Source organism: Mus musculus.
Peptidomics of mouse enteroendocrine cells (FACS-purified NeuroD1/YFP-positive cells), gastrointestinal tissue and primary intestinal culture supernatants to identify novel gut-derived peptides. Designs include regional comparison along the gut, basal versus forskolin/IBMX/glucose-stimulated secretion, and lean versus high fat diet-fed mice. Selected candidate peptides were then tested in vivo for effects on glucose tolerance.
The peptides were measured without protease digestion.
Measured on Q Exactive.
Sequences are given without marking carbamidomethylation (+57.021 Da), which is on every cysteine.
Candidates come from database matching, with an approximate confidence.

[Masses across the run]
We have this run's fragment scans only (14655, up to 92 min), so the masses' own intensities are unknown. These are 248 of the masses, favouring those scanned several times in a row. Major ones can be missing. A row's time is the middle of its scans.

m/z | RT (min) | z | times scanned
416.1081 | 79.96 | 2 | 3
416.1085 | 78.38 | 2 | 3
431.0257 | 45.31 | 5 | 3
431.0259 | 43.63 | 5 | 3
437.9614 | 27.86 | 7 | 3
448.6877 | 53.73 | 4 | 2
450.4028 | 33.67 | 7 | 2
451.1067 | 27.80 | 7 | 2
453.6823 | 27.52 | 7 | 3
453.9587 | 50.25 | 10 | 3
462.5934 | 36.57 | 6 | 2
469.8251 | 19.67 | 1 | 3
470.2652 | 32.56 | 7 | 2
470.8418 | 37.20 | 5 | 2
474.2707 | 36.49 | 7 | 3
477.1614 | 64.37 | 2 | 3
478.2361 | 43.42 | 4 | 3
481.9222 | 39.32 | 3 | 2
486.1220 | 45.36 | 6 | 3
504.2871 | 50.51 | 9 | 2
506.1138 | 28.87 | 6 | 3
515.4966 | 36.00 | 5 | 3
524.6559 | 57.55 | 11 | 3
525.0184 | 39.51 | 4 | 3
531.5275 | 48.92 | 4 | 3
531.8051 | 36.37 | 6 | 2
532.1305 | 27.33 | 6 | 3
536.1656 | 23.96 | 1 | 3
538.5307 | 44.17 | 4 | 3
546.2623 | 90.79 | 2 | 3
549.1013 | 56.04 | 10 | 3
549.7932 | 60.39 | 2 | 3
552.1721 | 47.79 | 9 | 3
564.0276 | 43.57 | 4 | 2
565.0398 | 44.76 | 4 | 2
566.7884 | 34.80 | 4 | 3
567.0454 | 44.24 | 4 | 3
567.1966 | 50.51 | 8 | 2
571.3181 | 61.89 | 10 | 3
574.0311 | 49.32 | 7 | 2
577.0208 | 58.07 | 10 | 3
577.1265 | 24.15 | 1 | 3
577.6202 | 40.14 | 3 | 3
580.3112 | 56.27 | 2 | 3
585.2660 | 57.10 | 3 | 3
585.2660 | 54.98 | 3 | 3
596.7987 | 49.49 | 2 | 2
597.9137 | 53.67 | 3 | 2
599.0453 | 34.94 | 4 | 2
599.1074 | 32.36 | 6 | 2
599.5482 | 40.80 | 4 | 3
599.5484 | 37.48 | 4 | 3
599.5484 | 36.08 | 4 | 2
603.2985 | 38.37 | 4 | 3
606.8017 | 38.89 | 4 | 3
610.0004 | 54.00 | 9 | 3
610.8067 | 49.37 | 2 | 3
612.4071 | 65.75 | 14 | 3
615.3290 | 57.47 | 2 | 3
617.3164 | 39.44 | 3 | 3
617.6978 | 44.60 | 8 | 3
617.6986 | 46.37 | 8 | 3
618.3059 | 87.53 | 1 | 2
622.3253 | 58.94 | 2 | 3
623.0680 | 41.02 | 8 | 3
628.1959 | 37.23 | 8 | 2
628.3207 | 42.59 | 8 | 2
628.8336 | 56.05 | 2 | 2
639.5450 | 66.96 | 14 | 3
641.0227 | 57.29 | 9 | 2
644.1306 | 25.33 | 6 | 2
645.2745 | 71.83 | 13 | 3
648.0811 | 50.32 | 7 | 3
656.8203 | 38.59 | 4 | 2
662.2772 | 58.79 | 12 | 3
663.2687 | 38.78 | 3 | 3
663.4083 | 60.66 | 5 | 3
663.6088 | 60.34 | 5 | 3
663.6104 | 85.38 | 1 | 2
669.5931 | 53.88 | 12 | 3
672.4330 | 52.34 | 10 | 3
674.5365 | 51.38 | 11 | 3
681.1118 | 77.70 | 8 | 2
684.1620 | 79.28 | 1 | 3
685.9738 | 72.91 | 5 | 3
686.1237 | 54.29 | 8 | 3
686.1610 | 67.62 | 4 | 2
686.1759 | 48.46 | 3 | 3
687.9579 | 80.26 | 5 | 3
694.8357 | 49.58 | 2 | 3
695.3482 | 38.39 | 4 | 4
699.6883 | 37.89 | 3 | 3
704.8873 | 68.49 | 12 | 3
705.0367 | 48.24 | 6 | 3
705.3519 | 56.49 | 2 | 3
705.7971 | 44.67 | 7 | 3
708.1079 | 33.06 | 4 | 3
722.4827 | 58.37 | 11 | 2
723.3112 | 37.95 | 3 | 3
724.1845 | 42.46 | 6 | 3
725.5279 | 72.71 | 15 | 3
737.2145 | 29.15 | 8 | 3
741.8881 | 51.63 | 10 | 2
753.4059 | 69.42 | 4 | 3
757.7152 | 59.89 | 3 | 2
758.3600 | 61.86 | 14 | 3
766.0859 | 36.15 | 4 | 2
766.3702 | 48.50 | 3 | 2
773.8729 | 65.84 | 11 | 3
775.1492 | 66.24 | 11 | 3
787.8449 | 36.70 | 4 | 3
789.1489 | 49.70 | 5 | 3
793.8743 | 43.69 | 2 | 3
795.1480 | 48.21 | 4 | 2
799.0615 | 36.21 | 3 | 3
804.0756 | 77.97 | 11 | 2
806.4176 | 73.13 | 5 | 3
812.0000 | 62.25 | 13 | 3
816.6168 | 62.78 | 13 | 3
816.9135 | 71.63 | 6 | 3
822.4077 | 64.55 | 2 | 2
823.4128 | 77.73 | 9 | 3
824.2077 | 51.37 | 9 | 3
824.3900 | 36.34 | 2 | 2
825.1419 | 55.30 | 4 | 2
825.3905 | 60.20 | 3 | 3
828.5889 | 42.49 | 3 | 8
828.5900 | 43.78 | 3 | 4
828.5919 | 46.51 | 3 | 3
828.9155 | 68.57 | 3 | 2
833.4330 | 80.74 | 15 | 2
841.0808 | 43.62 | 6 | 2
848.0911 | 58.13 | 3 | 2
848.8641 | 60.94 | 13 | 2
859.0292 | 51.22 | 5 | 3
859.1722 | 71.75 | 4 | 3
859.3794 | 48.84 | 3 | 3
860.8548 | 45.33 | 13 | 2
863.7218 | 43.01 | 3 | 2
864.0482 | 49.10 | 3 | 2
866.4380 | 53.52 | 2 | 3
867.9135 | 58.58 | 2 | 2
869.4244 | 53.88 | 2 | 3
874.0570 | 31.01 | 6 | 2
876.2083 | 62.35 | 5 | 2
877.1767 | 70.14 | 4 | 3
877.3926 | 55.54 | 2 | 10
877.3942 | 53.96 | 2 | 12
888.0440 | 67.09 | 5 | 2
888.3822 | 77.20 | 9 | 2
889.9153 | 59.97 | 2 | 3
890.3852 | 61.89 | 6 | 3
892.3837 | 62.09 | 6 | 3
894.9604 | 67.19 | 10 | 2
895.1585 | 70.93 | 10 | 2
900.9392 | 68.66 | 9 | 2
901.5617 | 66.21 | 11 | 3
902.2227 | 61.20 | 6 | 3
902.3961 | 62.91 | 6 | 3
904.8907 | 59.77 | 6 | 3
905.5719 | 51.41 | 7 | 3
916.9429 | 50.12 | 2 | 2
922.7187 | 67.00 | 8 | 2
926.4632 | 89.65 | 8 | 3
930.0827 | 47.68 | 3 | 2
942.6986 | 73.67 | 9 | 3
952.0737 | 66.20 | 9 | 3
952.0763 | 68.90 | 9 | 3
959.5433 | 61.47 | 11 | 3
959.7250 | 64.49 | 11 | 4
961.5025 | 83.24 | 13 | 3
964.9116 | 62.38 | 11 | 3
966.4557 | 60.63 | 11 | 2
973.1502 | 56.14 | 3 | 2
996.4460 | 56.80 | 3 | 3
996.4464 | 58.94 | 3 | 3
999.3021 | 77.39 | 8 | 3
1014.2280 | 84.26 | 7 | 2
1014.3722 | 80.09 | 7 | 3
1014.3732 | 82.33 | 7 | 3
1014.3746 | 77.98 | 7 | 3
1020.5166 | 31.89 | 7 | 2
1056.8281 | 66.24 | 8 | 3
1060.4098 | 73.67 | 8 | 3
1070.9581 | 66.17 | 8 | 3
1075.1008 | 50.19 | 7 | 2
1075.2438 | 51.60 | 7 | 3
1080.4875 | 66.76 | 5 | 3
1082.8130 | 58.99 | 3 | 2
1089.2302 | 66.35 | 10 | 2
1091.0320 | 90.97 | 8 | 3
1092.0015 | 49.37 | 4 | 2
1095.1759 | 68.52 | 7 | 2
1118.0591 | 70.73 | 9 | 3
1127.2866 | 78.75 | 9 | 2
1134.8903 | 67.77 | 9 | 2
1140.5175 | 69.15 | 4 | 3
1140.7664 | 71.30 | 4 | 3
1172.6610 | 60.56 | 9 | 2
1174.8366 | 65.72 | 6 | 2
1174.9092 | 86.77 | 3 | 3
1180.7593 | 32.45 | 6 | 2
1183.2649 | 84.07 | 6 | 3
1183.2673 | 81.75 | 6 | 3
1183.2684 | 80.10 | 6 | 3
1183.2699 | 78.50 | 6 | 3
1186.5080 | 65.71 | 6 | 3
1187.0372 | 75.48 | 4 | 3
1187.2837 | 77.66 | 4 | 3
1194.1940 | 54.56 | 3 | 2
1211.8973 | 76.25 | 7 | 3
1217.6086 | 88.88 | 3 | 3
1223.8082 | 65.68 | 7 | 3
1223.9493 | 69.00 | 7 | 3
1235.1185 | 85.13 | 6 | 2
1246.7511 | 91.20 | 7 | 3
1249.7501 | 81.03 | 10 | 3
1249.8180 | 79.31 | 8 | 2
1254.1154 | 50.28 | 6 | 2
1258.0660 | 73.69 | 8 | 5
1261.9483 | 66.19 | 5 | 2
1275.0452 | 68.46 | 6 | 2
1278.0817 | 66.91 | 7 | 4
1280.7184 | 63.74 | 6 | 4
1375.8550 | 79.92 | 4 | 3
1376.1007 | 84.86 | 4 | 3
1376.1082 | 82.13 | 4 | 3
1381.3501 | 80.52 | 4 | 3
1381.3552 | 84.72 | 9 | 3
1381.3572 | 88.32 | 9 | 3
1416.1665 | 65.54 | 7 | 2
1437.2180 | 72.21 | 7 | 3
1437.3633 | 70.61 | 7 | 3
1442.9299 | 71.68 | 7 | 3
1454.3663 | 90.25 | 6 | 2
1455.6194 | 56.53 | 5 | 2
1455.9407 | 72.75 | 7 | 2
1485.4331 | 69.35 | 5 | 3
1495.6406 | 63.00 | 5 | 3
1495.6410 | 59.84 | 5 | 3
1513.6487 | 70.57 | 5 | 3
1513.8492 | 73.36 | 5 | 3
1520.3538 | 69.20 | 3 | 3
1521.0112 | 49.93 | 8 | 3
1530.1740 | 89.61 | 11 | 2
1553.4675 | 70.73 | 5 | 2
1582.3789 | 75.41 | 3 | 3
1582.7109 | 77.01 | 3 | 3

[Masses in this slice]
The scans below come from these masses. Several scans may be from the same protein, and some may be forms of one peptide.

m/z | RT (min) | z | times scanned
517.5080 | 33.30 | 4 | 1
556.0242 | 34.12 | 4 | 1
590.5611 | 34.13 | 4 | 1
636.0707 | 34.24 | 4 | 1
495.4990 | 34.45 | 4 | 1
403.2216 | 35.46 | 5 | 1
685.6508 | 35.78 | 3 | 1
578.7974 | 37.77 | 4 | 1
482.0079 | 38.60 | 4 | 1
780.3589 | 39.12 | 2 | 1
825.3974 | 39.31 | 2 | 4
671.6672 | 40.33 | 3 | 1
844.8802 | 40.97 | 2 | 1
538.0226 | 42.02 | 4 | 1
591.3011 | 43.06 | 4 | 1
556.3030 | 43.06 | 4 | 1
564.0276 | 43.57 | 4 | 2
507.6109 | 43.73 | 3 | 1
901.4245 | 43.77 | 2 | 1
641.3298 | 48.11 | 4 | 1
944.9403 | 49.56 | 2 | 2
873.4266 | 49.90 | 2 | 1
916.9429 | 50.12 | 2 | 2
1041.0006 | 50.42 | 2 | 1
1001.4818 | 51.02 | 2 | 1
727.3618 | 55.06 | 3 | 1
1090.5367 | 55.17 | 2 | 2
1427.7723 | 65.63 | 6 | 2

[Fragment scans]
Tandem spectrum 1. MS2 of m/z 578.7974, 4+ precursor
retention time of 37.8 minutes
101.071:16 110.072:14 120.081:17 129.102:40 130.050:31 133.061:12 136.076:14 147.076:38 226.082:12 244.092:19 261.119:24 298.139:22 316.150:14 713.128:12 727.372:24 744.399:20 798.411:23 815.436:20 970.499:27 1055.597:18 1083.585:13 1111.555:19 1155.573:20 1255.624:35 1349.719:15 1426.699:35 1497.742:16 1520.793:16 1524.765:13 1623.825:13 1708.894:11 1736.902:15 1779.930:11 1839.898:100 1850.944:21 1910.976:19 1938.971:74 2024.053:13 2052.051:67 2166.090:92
Top candidate: DSIAKARGGNIGDGGGAADRVINQ (confidence 0.90)
Annotated peaks:
mz,ion
101.071,immonium Q
130.050,y1-17
147.076,y1
244.092,y2-17
261.119,y2
298.139,b3-18
316.150,b3
727.372,y6-17
744.399,y6
798.411,y7-17
815.436,y7
970.499,b10
1055.597,a11
1083.585,b11
1255.624,b13
1426.699,b16
1497.742,b17
1839.898,b20
1910.976,a21
1938.971,b21
2024.053,a22
2052.051,b22
2166.090,b23

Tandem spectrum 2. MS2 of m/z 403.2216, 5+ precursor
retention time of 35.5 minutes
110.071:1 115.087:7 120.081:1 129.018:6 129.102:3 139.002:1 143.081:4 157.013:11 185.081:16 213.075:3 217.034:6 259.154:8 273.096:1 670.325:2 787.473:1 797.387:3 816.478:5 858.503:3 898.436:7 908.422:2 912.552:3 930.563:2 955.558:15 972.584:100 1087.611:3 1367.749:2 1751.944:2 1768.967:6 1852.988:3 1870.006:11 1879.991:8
Top candidate: AATNRPNSIDPALRRFGR (confidence 0.60)
Annotated peaks:
mz,ion
115.087,a2
120.081,immonium F
143.081,b2
787.473,y6-17
858.503,y7-17
955.558,y8-17
972.584,y8
1087.611,y9
1751.944,y15-17
1768.967,y15
1852.988,y16-17
1870.006,y16

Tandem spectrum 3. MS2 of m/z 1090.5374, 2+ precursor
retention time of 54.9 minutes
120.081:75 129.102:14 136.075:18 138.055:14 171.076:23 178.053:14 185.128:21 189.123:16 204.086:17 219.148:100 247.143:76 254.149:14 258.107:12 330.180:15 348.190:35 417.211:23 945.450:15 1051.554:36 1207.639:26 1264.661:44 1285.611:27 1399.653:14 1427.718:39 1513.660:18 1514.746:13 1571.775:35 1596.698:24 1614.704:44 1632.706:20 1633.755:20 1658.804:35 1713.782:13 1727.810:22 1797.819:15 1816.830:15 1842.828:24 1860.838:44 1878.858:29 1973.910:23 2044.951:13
Top candidate: FVTSSSGSYGGVRGGSFSGTLAV (confidence 0.99)
Annotated peaks:
mz,ion
120.081,immonium F
136.075,immonium Y
185.128,int(LA)
189.123,y2
219.148,a2
247.143,b2
330.180,b3-18
348.190,b3
417.211,b4-18
1051.554,y11
1207.639,y13
1264.661,y14
1285.611,b13
1399.653,b15
1427.718,y15
1514.746,y16
1571.775,y17
1633.755,b17
1658.804,y18
1860.838,b20-18
1878.858,b20
1973.910,b21-18
2044.951,b22-18

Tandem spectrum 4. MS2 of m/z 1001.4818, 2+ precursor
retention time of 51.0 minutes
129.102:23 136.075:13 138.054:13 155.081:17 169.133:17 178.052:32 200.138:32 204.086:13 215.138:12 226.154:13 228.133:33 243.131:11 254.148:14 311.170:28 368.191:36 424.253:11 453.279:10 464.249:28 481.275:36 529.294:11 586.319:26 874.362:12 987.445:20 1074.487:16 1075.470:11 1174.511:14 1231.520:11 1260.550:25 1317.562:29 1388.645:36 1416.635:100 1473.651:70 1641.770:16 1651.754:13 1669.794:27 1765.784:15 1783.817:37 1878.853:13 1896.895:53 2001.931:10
Top candidate: LEGEECRLSGEGVGPVNIS (confidence 0.99)
Annotated peaks:
mz,ion
155.081,int(GP)
200.138,int(NI-28)
215.138,a2
228.133,int(NI)
243.131,b2
254.148,int(VGP)
311.170,int(PVN)
368.191,int(GPVN)
424.253,int(PVNI)
529.294,y5
586.319,y6
874.362,b7
987.445,b8
1074.487,b9
1260.550,b11
1317.562,b12
1388.645,a13
1416.635,b13
1473.651,b14
1641.770,a16
1651.754,b16-18
1669.794,b16
1765.784,b17-18
1783.817,b17
1896.895,b18
2001.931,precursor

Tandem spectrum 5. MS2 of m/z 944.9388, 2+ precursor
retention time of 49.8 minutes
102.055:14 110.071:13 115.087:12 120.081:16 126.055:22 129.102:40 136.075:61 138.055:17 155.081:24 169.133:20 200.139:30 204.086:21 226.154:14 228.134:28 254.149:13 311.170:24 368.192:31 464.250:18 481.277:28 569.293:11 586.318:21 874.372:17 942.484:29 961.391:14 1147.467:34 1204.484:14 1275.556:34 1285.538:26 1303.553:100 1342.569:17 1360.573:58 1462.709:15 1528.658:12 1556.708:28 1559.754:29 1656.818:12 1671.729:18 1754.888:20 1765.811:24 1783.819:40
Relative to scan 4, this peptide measures about 113.09 Da lighter. Recurring here: scan 4's y6. Moved by the same mass: that scan's b8 to 874.372 (b7 here), b11 to 1147.467 (b10 here), b12 to 1204.484 (b11 here), b13 to 1303.553 (b12 here), b14 to 1360.573 (b13 here).
Top candidate: EGEECRLSGEGVGPVNIS (confidence 0.90)
Annotated peaks:
mz,ion
102.055,a1
155.081,int(GP)
200.139,int(NI-28)
228.134,int(NI)
254.149,int(VGP)
311.170,int(PVN)
368.192,int(GPVN)
569.293,y6-17
586.318,y6
874.372,b7
1147.467,b10
1204.484,b11
1275.556,a12
1285.538,b12-18
1303.553,b12
1342.569,b13-18
1360.573,b13
1556.708,b15
1765.811,b17-18
1783.819,b17

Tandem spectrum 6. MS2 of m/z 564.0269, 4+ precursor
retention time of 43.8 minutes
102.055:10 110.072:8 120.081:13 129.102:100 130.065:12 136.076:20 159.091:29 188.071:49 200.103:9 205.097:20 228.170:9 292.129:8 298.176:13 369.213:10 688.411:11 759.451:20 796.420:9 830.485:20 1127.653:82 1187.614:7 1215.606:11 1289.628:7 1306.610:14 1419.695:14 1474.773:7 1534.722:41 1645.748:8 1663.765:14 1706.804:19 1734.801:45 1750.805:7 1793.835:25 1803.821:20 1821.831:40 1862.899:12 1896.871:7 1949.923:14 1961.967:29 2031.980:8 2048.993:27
Top candidate: VKAQYEDIANRSRTEAESW (confidence 0.90)
Annotated peaks:
mz,ion
102.055,immonium E
136.076,immonium Y
159.091,immonium W
205.097,y1
228.170,b2
292.129,y2
1306.610,y11
1419.695,y12
1534.722,y13
1645.748,y14-18
1663.765,y14
1961.967,b17
2031.980,b18-17
2048.993,b18

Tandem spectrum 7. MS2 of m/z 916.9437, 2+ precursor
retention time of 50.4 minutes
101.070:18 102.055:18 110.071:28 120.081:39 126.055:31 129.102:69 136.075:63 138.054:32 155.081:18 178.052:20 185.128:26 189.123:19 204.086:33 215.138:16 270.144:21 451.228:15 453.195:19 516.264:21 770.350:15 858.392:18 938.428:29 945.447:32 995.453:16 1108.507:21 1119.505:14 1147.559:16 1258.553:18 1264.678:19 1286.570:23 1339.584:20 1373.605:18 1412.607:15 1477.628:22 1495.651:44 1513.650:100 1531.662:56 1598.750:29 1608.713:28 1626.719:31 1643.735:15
Relative to scan 3, the neutral mass is about 347.19 Da lighter. Recurring here: that scan's y2 and y14. Shifted by that mass: scan 3's b13 to 938.428 (b10 here), b17 to 1286.570 (b14 here), b20 to 1531.662 (b17 here).
Top candidate: SSSGSYGGVRGGSFSGTLAV (confidence 0.90)
Annotated peaks:
mz,ion
120.081,immonium F
136.075,immonium Y
185.128,int(LA)
189.123,y2
215.138,int(TL)
858.392,b19^2
938.428,b10
995.453,b11
1264.678,y14
1286.570,b14
1373.605,b15
1412.607,b16-18
1513.650,b17-18
1531.662,b17
1626.719,b18-18

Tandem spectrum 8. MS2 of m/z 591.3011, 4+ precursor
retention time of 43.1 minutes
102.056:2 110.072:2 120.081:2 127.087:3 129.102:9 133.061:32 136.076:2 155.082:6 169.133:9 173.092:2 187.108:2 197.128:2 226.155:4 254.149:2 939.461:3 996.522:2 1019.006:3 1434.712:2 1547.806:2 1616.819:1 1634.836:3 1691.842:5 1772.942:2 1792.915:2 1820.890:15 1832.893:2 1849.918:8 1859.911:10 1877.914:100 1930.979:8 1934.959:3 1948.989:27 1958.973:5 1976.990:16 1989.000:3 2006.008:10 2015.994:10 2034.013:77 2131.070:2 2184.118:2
Top candidate: YRKLLEGEECRLSGEGVGPVN (confidence 0.99)
Annotated peaks:
mz,ion
102.056,immonium E
127.087,int(GP-28)
133.061,y1
136.076,immonium Y
155.082,int(GP)
169.133,int(PV-28)
197.128,int(PV)
254.149,int(VGP)
939.461,b16^2
1434.712,b11
1547.806,b12
1616.819,b13-18
1634.836,b13
1691.842,b14
1820.890,b15
1849.918,a16
1859.911,b16-18
1877.914,b16
1948.989,a17
1958.973,b17-18
1976.990,b17
2006.008,a18
2015.994,b18-18
2034.013,b18
2131.070,b19

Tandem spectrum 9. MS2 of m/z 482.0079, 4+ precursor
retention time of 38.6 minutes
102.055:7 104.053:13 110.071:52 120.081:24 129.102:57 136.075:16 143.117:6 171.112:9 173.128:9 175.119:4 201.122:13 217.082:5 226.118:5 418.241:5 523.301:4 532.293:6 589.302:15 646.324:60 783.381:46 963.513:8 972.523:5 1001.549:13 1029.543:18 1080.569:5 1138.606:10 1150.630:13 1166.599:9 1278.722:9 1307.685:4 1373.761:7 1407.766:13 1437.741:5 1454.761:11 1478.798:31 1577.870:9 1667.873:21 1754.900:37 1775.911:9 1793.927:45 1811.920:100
Top candidate: IGSGGVFRAPSIHGGSGGRGV (confidence 0.99)
Annotated peaks:
mz,ion
110.071,immonium H
120.081,immonium F
143.117,a2
171.112,b2
173.128,int(SI-28)
201.122,int(SI)
589.302,y7
646.324,y8
783.381,y9
1001.549,a11
1029.543,b11
1307.685,y14
1437.741,y15-17
1454.761,y15
1667.873,y18
1754.900,y19
1793.927,y20-18
1811.920,y20

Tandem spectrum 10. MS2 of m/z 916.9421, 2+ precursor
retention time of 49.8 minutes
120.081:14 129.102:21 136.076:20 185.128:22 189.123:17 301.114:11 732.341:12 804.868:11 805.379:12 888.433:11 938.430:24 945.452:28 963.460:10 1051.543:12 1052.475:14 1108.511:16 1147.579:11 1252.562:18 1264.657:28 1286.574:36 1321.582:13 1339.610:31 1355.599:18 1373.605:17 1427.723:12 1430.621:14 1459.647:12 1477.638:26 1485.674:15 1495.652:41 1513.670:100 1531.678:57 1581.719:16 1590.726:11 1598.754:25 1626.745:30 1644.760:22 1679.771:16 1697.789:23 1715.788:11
The same precursor as scan 7. The peaks in common include scan 7's b10, b14, b15, b17, y2 and y14.
Top candidate: SSSGSYGGVRGGSFSGTLAV (confidence 0.99)
Annotated peaks:
mz,ion
120.081,immonium F
136.076,immonium Y
185.128,int(LA)
189.123,y2
301.114,b4-18
938.430,b10
1051.543,y11
1052.475,b12
1264.657,y14
1286.574,b14
1355.599,b15-18
1373.605,b15
1427.723,y15
1430.621,b16
1513.670,b17-18
1531.678,b17
1626.745,b18-18
1644.760,b18
1697.789,b19-18
1715.788,b19

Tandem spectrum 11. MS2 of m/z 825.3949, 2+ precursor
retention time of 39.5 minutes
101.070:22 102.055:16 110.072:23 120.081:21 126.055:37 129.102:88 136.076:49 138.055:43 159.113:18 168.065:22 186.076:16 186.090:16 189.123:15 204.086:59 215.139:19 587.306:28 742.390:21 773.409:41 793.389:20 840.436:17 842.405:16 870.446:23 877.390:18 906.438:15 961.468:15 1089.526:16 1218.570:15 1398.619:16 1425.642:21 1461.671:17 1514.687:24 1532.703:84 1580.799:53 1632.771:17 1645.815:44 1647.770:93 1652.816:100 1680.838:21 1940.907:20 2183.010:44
Top candidate: SVKEDTLSTGAEENAV (confidence 0.90)
Annotated peaks:
mz,ion
102.055,immonium E
159.113,a2
189.123,y2
773.409,b7
877.390,y9
961.468,b9
1089.526,b11
1218.570,b12
1461.671,b14
1514.687,b15-18
1532.703,b15

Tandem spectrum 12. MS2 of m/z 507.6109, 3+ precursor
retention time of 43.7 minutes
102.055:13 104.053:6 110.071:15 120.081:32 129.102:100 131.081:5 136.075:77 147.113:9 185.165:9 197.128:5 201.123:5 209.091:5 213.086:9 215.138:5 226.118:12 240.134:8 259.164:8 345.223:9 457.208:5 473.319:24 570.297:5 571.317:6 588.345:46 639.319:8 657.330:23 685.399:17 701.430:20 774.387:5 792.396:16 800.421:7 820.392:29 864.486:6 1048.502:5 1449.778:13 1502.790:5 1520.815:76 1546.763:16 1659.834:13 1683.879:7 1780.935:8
Top candidate: NDRLASYLDKVRA (confidence 0.99)
Annotated peaks:
mz,ion
136.075,immonium Y
345.223,y3
473.319,y4
570.297,b5
571.317,y5-17
588.345,y5
639.319,b6-18
657.330,b6
701.430,y6
792.396,a7
820.392,b7
864.486,y7
1048.502,b9
1520.815,precursor

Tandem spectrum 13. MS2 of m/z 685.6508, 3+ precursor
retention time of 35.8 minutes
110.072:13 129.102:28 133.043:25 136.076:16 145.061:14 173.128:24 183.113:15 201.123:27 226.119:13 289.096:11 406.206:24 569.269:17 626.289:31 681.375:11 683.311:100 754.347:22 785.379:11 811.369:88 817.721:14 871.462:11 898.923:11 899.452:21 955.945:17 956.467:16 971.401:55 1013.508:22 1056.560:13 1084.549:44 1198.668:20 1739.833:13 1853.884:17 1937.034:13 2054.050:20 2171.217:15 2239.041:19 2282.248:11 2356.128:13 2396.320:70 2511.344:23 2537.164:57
Top candidate: SGGGGGGRISLGGACGAGGYGSRS (confidence 0.99)
Annotated peaks:
mz,ion
133.043,immonium C(cam)
136.076,immonium Y
145.061,b2
173.128,int(IS-28)
183.113,int(IS-18)
201.123,int(IS)
289.096,int(GAC)
406.206,y4
569.269,y5
626.289,y6
683.311,y7
754.347,y8
811.369,y9
898.923,y20^2
955.945,y22^2
971.401,y10
1013.508,b13
1056.560,a14
1084.549,b14
1739.833,y19
1853.884,y21

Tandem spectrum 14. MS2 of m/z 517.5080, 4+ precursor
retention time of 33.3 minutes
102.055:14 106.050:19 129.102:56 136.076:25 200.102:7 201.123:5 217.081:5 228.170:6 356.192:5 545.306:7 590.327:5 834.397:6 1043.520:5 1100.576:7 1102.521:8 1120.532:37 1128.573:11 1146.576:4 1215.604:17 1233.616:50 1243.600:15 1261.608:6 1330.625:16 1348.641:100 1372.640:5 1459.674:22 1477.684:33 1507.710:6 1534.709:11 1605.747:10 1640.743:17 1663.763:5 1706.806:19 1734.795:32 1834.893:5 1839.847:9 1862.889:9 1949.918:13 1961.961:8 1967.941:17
Relative to scan 6, the neutral mass is about 186.08 Da lighter. Shared peaks include scan 6's b2 and b17. Moved by the same mass: that scan's y2 to 106.050 (y1 here), y11 to 1120.532 (y10 here), y12 to 1233.616 (y11 here), y13 to 1348.641 (y12 here), y14 to 1477.684 (y13 here).
Top candidate: VKAQYEDIANRSRTEAES (confidence 0.90)
Annotated peaks:
mz,ion
102.055,immonium E
106.050,y1
136.076,immonium Y
200.102,int(AQ)
217.081,y2-18
228.170,b2
590.327,b5
834.397,b7
1102.521,y10-18
1120.532,y10
1215.604,y11-18
1233.616,y11
1330.625,y12-18
1348.641,y12
1459.674,y13-18
1477.684,y13
1640.743,y14
1839.847,y16
1949.918,y17-18
1961.961,b17
1967.941,y17

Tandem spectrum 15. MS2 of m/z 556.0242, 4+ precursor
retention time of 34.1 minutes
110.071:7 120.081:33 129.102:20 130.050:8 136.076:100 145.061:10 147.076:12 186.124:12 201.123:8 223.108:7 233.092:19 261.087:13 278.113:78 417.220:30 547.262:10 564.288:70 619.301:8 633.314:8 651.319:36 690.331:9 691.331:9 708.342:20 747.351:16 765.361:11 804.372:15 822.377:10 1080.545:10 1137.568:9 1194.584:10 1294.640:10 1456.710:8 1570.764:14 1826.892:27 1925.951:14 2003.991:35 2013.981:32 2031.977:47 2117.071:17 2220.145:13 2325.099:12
Top candidate: YNVGGSKRISYSSGGGSFRNQ (confidence 0.90)
Annotated peaks:
mz,ion
120.081,immonium F
130.050,y1-17
136.076,immonium Y
145.061,int(GS)
147.076,y1
201.123,int(IS)
261.087,b2-17
278.113,b2
417.220,y3
547.262,y4-17
564.288,y4
633.314,y5-18
651.319,y5
690.331,y6-18
708.342,y6
747.351,y7-18
765.361,y7
804.372,y8-18
822.377,y8
1294.640,b12-18
1456.710,b14
1570.764,b16
1826.892,y18-18
1925.951,y19-18

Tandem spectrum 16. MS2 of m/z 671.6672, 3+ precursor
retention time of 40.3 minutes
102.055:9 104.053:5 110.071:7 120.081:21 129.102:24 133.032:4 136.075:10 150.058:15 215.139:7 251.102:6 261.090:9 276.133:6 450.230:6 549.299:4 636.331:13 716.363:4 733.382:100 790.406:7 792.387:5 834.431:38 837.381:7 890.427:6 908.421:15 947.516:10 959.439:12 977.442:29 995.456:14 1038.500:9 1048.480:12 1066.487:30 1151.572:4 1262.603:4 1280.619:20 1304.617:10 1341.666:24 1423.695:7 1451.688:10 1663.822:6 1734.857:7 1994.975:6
Top candidate: SGGSRSFSAASAITPSVSRTS (confidence 0.90)
Annotated peaks:
mz,ion
120.081,immonium F
215.139,int(IT)
450.230,y4
549.299,y5
636.331,y6
716.363,y7-17
733.382,y7
834.431,y8
837.381,b9
908.421,b10
947.516,y9
977.442,b11-18
995.456,b11
1038.500,a12
1048.480,b12-18
1066.487,b12
1262.603,b14-18
1280.619,b14

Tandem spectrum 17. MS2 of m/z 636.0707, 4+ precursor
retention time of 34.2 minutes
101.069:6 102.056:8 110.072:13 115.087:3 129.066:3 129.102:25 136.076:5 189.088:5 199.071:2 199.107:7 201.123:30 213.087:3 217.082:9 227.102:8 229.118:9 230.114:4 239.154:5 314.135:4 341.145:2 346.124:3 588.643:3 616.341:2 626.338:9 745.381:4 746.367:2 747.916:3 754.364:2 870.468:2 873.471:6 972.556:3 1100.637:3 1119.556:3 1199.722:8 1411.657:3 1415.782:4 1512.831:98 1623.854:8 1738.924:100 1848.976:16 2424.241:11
Top candidate: DLSEETQPEPTDVKVKEESKPR (confidence 0.90)
Annotated peaks:
mz,ion
101.069,immonium Q
102.056,immonium E
189.088,int(SE-28)
199.071,int(SE-18)
199.107,int(PT)
201.123,a2
217.082,int(SE)
227.102,int(PE)
229.118,b2
230.114,int(TQ)
314.135,int(PTD)
346.124,int(SEE)
616.341,y5
745.381,y6
747.916,y13-18^2
873.471,y7
1100.637,y9
1415.782,y12
1512.831,y13
1623.854,y14-18
1738.924,y15
1848.976,y16-18

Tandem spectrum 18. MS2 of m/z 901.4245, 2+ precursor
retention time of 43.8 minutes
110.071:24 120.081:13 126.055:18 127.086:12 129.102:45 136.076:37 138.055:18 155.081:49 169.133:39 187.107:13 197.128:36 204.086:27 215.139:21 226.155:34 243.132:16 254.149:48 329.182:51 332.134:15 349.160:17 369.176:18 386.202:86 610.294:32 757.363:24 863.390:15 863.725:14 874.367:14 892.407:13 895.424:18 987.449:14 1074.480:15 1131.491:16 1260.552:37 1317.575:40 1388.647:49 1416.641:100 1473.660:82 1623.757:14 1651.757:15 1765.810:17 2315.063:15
Compared with scan 4, the neutral mass is about 200.11 Da lighter. Recurring here: that scan's b2, b7, b8, b9, b11, b12, b13 and b14. Shifted by that mass: scan 4's y5 to 329.182 (y3 here), y6 to 386.202 (y4 here).
Top candidate: LEGEECRLSGEGVGPVN (confidence 0.99)
Annotated peaks:
mz,ion
127.086,int(GP-28)
155.081,int(GP)
169.133,int(PV-28)
197.128,int(PV)
215.139,a2
243.132,b2
254.149,int(VGP)
329.182,y3
369.176,y4-17
386.202,y4
874.367,b7
892.407,precursor-18^2
987.449,b8
1074.480,b9
1131.491,b10
1260.552,b11
1317.575,b12
1388.647,a13
1416.641,b13
1473.660,b14
1651.757,b16-18

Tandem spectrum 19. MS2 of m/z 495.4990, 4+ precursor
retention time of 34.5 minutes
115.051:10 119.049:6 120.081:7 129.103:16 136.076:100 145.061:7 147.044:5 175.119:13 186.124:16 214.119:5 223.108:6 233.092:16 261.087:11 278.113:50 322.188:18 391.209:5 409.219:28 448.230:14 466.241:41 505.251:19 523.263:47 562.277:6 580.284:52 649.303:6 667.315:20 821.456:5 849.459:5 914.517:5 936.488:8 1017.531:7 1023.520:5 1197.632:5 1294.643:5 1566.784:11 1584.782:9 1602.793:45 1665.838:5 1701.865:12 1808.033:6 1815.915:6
Against scan 15, this peptide measures about 242.10 Da lighter. Recurring here: scan 15's b2. Shifted by that mass: scan 15's y3 to 175.119 (y1 here), y4 to 322.188 (y2 here), y5 to 409.219 (y3 here), y6 to 466.241 (y4 here), y7 to 523.263 (y5 here).
Top candidate: YNVGGSKRISYSSGGGSFR (confidence 0.99)
Annotated peaks:
mz,ion
115.051,int(GG)
120.081,immonium F
136.076,immonium Y
145.061,int(GS)
175.119,y1
186.124,int(NV-28)
214.119,int(NV)
261.087,b2-17
278.113,b2
322.188,y2
391.209,y3-18
409.219,y3
448.230,y4-18
466.241,y4
505.251,b15^3
523.263,y5
562.277,y6-18
580.284,y6
649.303,y7-18
667.315,y7
1294.643,b12-18
1584.782,y16-18
1602.793,y16
1701.865,y17
1815.915,y18

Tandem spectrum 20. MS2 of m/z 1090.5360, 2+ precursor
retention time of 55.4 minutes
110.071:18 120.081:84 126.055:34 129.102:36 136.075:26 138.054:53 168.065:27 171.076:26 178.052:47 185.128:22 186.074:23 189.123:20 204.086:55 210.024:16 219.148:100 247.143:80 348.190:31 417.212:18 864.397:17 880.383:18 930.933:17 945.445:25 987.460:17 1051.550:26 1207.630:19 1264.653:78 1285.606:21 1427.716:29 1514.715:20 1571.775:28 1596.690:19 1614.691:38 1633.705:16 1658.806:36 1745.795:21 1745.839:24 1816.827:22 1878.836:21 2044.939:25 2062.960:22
Same precursor as scan 3. Shared peaks include that scan's b20, y2, y11, y13, y14, y15, y17 and y18.
Top candidate: FVTSSSGSYGGVRGGSFSGTLAV (confidence 0.99)
Annotated peaks:
mz,ion
120.081,immonium F
136.075,immonium Y
185.128,int(LA)
189.123,y2
219.148,a2
247.143,b2
348.190,b3
417.212,b4-18
930.933,b20-18^2
987.460,b21-18^2
1051.550,y11
1207.630,y13
1264.653,y14
1285.606,b13
1427.716,y15
1571.775,y17
1658.806,y18
1745.839,y19
1878.836,b20
2044.939,b22-18
2062.960,b22

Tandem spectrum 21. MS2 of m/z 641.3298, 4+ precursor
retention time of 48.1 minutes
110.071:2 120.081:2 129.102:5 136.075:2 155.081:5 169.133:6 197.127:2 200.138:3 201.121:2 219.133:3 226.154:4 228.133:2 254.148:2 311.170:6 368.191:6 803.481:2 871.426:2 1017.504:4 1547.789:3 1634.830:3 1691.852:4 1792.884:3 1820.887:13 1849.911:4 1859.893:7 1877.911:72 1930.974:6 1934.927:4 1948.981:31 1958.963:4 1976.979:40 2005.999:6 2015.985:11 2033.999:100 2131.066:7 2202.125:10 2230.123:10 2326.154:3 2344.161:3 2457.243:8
Compared with scan 8, this peptide measures about 200.11 Da heavier. Recurring here: scan 8's b12, b13, b14, b15, b16, b17, b18 and b19.
Top candidate: YRKLLEGEECRLSGEGVGPVNIS (confidence 0.99)
Annotated peaks:
mz,ion
136.075,immonium Y
155.081,int(GP)
169.133,int(PV-28)
197.127,int(PV)
200.138,int(NI-28)
201.121,y2-18
219.133,y2
228.133,int(NI)
254.148,int(VGP)
311.170,int(PVN)
368.191,int(GPVN)
803.481,b6
1017.504,b18^2
1547.789,b12
1634.830,b13
1691.852,b14
1792.884,a15
1820.887,b15
1849.911,a16
1859.893,b16-18
1877.911,b16
1948.981,a17
1958.963,b17-18
1976.979,b17
2005.999,a18
2015.985,b18-18
2033.999,b18
2131.066,b19
2202.125,a20
2230.123,b20
2326.154,b21-18
2344.161,b21
2457.243,b22

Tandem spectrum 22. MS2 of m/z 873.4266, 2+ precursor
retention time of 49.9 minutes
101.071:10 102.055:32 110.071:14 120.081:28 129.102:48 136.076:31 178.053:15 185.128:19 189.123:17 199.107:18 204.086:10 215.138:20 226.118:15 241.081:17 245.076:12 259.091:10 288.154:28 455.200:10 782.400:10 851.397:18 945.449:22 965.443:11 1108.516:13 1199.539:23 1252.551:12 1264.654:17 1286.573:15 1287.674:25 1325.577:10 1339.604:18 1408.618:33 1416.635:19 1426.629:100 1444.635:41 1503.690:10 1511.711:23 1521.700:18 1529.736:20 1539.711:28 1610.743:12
Compared with scan 10, the neutral mass is about 87.03 Da lighter. Recurring here: scan 10's y2 and y14. Shifted by that mass: scan 10's b10 to 851.397 (b9 here), b12 to 965.443 (b11 here), b14 to 1199.539 (b13 here), b15 to 1286.573 (b14 here), b17 to 1444.635 (b16 here).
Top candidate: SSGSYGGVRGGSFSGTLAV (confidence 0.90)
Annotated peaks:
mz,ion
120.081,immonium F
136.076,immonium Y
185.128,int(LA)
189.123,y2
215.138,int(TL)
851.397,b9
965.443,b11
1199.539,b13
1264.654,y14
1286.573,b14
1325.577,b15-18
1416.635,a16
1426.629,b16-18
1444.635,b16
1539.711,b17-18
1610.743,b18-18

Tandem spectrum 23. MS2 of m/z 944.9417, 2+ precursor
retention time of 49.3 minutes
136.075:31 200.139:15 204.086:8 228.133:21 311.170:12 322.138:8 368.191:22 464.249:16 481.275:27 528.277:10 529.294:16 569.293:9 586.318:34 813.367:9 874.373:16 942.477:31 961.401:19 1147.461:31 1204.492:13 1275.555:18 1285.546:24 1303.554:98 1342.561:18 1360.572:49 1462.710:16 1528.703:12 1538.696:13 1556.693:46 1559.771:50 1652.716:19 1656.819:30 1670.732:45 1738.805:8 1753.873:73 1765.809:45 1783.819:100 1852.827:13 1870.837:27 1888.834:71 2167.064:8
The same precursor as scan 5. Recurring here: that scan's b7, b10, b11, b12, b13, b15, b17 and y6.
Top candidate: EGEECRLSGEGVGPVNIS (confidence 0.99)
Annotated peaks:
mz,ion
200.139,int(NI-28)
228.133,int(NI)
311.170,int(PVN)
368.191,int(GPVN)
529.294,y5
569.293,y6-17
586.318,y6
874.373,b7
961.401,b8
1147.461,b10
1204.492,b11
1275.555,a12
1285.546,b12-18
1303.554,b12
1342.561,b13-18
1360.572,b13
1528.703,a15
1538.696,b15-18
1556.693,b15
1652.716,b16-18
1670.732,b16
1765.809,b17-18
1783.819,b17

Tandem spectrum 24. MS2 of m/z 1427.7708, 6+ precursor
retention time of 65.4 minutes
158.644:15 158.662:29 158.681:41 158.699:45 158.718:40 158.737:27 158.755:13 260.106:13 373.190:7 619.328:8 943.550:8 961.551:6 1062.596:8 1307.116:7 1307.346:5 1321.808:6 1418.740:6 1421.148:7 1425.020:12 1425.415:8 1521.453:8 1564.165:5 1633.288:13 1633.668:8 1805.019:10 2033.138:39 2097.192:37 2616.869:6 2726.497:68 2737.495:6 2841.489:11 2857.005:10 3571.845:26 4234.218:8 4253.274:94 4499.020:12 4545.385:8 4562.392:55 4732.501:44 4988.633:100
Top candidate: no peptide assigned

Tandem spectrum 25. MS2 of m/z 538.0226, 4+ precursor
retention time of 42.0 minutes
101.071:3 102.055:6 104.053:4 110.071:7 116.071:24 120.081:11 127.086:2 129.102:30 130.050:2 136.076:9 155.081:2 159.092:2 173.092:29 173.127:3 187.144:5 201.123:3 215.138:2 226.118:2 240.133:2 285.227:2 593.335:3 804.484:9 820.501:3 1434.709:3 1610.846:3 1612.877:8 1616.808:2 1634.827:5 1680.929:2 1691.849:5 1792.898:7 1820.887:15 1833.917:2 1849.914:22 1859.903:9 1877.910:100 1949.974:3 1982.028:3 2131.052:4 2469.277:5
Compared with scan 8, this peptide measures about 213.11 Da lighter. Recurring here: scan 8's b11, b13, b14, b15 and b16.
Top candidate: YRKLLEGEECRLSGEGVGP (confidence 0.90)
Annotated peaks:
mz,ion
102.055,immonium E
116.071,y1
136.076,immonium Y
155.081,y2-18
173.092,y2
173.127,int(LS-28)
201.123,int(LS)
1434.709,b11
1616.808,b13-18
1634.827,b13
1691.849,b14
1792.898,a15
1820.887,b15
1849.914,a16
1859.903,b16-18
1877.910,b16

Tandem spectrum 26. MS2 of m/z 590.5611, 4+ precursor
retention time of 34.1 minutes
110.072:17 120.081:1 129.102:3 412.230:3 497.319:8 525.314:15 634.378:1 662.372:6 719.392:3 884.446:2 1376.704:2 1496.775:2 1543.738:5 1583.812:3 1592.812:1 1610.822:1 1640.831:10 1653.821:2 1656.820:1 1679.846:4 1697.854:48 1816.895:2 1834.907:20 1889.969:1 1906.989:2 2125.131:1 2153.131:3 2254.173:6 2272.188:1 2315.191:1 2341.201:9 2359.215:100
Top candidate: RAPSIHGGSGGRGVSVSSTRFVTS (confidence 0.90)
Annotated peaks:
mz,ion
110.072,immonium H
120.081,immonium F
412.230,b4
497.319,a5
525.314,b5
634.378,a6
662.372,b6
719.392,b7
884.446,y8
1376.704,b15
1496.775,y15
1583.812,y16
1640.831,y17
1679.846,y18-18
1697.854,y18
1816.895,y19-18
1834.907,y19
1889.969,b20-17
1906.989,b20
2125.131,a22
2153.131,b22
2254.173,b23
2359.215,precursor

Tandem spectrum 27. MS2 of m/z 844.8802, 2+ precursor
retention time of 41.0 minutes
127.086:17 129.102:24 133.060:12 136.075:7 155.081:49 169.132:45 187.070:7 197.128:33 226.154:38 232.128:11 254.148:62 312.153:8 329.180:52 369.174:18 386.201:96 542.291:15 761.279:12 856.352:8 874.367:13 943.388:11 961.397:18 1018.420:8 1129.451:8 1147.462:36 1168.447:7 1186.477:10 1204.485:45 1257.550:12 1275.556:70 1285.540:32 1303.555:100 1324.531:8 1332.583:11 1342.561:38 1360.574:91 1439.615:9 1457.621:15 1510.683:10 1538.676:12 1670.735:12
Compared with scan 18, the neutral mass is about 113.09 Da lighter. The peaks in common include that scan's y3 and y4. Shifted by that mass: that scan's b7 to 761.279 (b6 here), b8 to 874.367 (b7 here), b9 to 961.397 (b8 here), b10 to 1018.420 (b9 here), b11 to 1147.462 (b10 here).
Top candidate: EGEECRLSGEGVGPVN (confidence 0.99)
Annotated peaks:
mz,ion
127.086,int(GP-28)
133.060,y1
155.081,int(GP)
169.132,int(PV-28)
187.070,b2
197.128,int(PV)
232.128,y2
254.148,int(VGP)
312.153,y3-17
329.180,y3
369.174,y4-17
386.201,y4
542.291,y6
761.279,b6
856.352,b7-18
874.367,b7
943.388,b8-18
961.397,b8
1018.420,b9
1129.451,b10-18
1147.462,b10
1186.477,b11-18
1204.485,b11
1275.556,a12
1285.540,b12-18
1303.555,b12
1332.583,a13
1342.561,b13-18
1360.574,b13
1439.615,b14-18
1457.621,b14
1538.676,b15-18

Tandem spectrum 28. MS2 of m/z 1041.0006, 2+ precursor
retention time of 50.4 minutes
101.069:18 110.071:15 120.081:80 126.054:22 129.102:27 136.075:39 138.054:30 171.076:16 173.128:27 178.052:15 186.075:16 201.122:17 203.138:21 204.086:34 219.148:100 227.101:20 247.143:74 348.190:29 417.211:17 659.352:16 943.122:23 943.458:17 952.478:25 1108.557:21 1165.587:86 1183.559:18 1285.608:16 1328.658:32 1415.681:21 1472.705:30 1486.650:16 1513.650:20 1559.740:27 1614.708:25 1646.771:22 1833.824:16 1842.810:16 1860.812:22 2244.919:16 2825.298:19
Against scan 20, this peptide measures about 99.07 Da lighter. The peaks in common include that scan's b2, b3 and b13. Moved by the same mass: that scan's y11 to 952.478 (y10 here), y13 to 1108.557 (y12 here), y14 to 1165.587 (y13 here), y15 to 1328.658 (y14 here), y17 to 1472.705 (y16 here).
Top candidate: FVTSSSGSYGGVRGGSFSGTLA (confidence 0.99)
Annotated peaks:
mz,ion
120.081,immonium F
136.075,immonium Y
173.128,int(VT-28)
201.122,int(VT)
203.138,y2
219.148,a2
247.143,b2
348.190,b3
417.211,b4-18
952.478,y10
1108.557,y12
1165.587,y13
1285.608,b13
1328.658,y14
1415.681,y15
1472.705,y16
1559.740,y17
1646.771,y18

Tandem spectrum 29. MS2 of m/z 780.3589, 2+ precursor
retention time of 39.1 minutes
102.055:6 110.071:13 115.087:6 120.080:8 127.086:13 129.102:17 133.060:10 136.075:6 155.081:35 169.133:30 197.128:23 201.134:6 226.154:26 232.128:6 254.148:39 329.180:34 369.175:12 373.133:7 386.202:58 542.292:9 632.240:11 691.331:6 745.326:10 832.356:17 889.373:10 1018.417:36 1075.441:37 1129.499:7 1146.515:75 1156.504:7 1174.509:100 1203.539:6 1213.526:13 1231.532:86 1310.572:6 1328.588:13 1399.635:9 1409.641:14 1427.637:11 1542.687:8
Against scan 27, the neutral mass is about 129.04 Da lighter. The peaks in common include that scan's y1, y2, y3, y4 and y6. Shifted by that mass: scan 27's b6 to 632.240 (b5 here), b7 to 745.326 (b6 here), b8 to 832.356 (b7 here), b9 to 889.373 (b8 here), b10 to 1018.417 (b9 here).
Top candidate: GEECRLSGEGVGPVN (confidence 0.98)
Annotated peaks:
mz,ion
102.055,immonium E
127.086,int(GP-28)
133.060,y1
155.081,int(GP)
169.133,int(PV-28)
197.128,int(PV)
232.128,y2
254.148,int(VGP)
329.180,y3
369.175,y4-17
386.202,y4
542.292,y6
632.240,b5
745.326,b6
832.356,b7
889.373,b8
1018.417,b9
1075.441,b10
1146.515,a11
1156.504,b11-18
1174.509,b11
1203.539,a12
1213.526,b12-18
1231.532,b12
1310.572,b13-18
1328.588,b13
1409.641,b14-18
1427.637,b14

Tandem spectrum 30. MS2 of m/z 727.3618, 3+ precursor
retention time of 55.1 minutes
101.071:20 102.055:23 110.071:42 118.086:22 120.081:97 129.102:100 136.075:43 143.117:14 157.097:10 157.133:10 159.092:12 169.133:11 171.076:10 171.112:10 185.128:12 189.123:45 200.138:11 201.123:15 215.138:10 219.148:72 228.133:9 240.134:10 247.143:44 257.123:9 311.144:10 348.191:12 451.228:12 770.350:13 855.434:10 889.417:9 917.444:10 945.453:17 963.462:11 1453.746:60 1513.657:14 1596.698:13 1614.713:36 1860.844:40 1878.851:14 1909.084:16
Same neutral mass as scan 3, at another charge and at about the same time. Shared peaks include that scan's b2, b3, b20 and y2.
Top candidate: FVTSSSGSYGGVRGGSFSGTLAV (confidence 0.90)
Annotated peaks:
mz,ion
118.086,y1
120.081,immonium F
129.102,int(GV-28)
136.075,immonium Y
157.097,int(GV)
157.133,int(LA-28)
171.112,y2-18
185.128,int(LA)
189.123,y2
201.123,int(VT)
215.138,int(TL)
219.148,a2
247.143,b2
348.191,b3
1860.844,b20-18
1878.851,b20

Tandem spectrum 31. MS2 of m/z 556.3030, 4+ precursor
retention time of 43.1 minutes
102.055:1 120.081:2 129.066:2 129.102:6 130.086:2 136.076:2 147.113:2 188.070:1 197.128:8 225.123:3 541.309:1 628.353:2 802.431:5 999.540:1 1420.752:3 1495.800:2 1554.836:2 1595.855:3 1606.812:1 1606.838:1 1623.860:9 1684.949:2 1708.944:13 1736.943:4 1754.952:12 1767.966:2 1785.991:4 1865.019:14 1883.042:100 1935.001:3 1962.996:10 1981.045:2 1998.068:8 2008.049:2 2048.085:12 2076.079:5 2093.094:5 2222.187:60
Top candidate: (-17.03)-QIDPTIQRVRTEEREQIK (confidence 0.90)
Annotated peaks:
mz,ion
102.055,immonium E
129.102,y1-18
130.086,y1-17
147.113,y1
197.128,a2
225.123,b2
628.353,y15^3
999.540,y16^2
1420.752,b12
1554.836,y12-17
1684.949,y13
1767.966,y14-18
1785.991,y14
1865.019,y15-18
1883.042,y15
1935.001,a16
1962.996,b16
1981.045,y16-17
1998.068,y16
2048.085,a17
2076.079,b17
2222.187,precursor

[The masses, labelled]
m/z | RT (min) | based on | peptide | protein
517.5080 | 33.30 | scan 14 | VKAQYEDIANRSRTEAES | Krt5 (or a close relative)
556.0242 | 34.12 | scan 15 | YNVGGSKRISYSSGGGSFRNQ | Krt5 (or a close relative)
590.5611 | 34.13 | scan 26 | RAPSIHGGSGGRGVSVSSTRFVTS | Krt19 (or a close relative)
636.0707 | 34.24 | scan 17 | DLSEETQPEPTDVKVKEESKPR | Bcas1
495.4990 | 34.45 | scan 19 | YNVGGSKRISYSSGGGSFR | Krt5 (or a close relative)
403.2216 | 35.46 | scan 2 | AATNRPNSIDPALRRFGR (uncertain) | Vcp, if the peptide is right
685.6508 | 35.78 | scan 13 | SGGGGGGRISLGGACGAGGYGSRS | Krt5 (or a close relative)
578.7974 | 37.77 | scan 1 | DSIAKARGGNIGDGGGAADRVINQ | Vcp
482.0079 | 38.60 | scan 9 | IGSGGVFRAPSIHGGSGGRGV | Krt19 (or a close relative)
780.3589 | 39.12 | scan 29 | GEECRLSGEGVGPVN | Krt5 (or a close relative)
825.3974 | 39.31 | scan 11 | SVKEDTLSTGAEENAV | Bcas1
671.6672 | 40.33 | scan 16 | SGGSRSFSAASAITPSVSRTS | Krt5 (or a close relative)
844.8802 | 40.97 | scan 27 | EGEECRLSGEGVGPVN | Krt5 (or a close relative)
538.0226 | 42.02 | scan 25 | YRKLLEGEECRLSGEGVGP | Krt5 (or a close relative)
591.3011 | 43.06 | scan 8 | YRKLLEGEECRLSGEGVGPVN | Krt5 (or a close relative)
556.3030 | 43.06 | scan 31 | (-17.03)-QIDPTIQRVRTEEREQIK | Krt5 (or a close relative)
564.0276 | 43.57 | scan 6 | VKAQYEDIANRSRTEAESW | Krt5 (or a close relative)
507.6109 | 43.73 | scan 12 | NDRLASYLDKVRA | Krt19 (or a close relative)
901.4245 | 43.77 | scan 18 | LEGEECRLSGEGVGPVN | Krt5 (or a close relative)
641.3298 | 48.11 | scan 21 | YRKLLEGEECRLSGEGVGPVNIS | Krt5 (or a close relative)
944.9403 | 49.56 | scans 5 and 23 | EGEECRLSGEGVGPVNIS | Krt5 (or a close relative)
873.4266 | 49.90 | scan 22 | SSGSYGGVRGGSFSGTLAV | Krt19 (or a close relative)
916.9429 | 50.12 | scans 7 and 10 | SSSGSYGGVRGGSFSGTLAV | Krt19 (or a close relative)
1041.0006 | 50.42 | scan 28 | FVTSSSGSYGGVRGGSFSGTLA | Krt19 (or a close relative)
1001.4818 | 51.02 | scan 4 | LEGEECRLSGEGVGPVNIS | Krt5 (or a close relative)
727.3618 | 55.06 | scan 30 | FVTSSSGSYGGVRGGSFSGTLAV | Krt19 (or a close relative)
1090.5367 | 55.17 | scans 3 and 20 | FVTSSSGSYGGVRGGSFSGTLAV | Krt19 (or a close relative)
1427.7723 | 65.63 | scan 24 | unlabelled | -

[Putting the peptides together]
- Scans 3, 7, 9, 10, 12, 20, 22, 26, 28 and 30: 7 peptides of Keratin, type I cytoskeletal 19 (Krt19, P19001). These scans cover residues 25-74 and 91-103 of its 403 residues. 1 of the peptides could also come from a close relative.
- Scans 4, 5, 6, 8, 13, 14, 15, 16, 18, 19, 21, 23, 25, 27, 29 and 31: 15 peptides of Keratin, type II cytoskeletal 5 (Krt5, Q922U2). These scans cover residues 11-31, 38-61, 63-83, 150-167, 336-354 and 464-486 of its 580 residues. 1 of the peptides could also come from a close relative.
- Scans 11 and 17: 2 peptides of Breast carcinoma-amplified sequence 1 homolog (Bcas1, Q80YN3). These scans cover residues 425-440 and 461-482 of its 633 residues.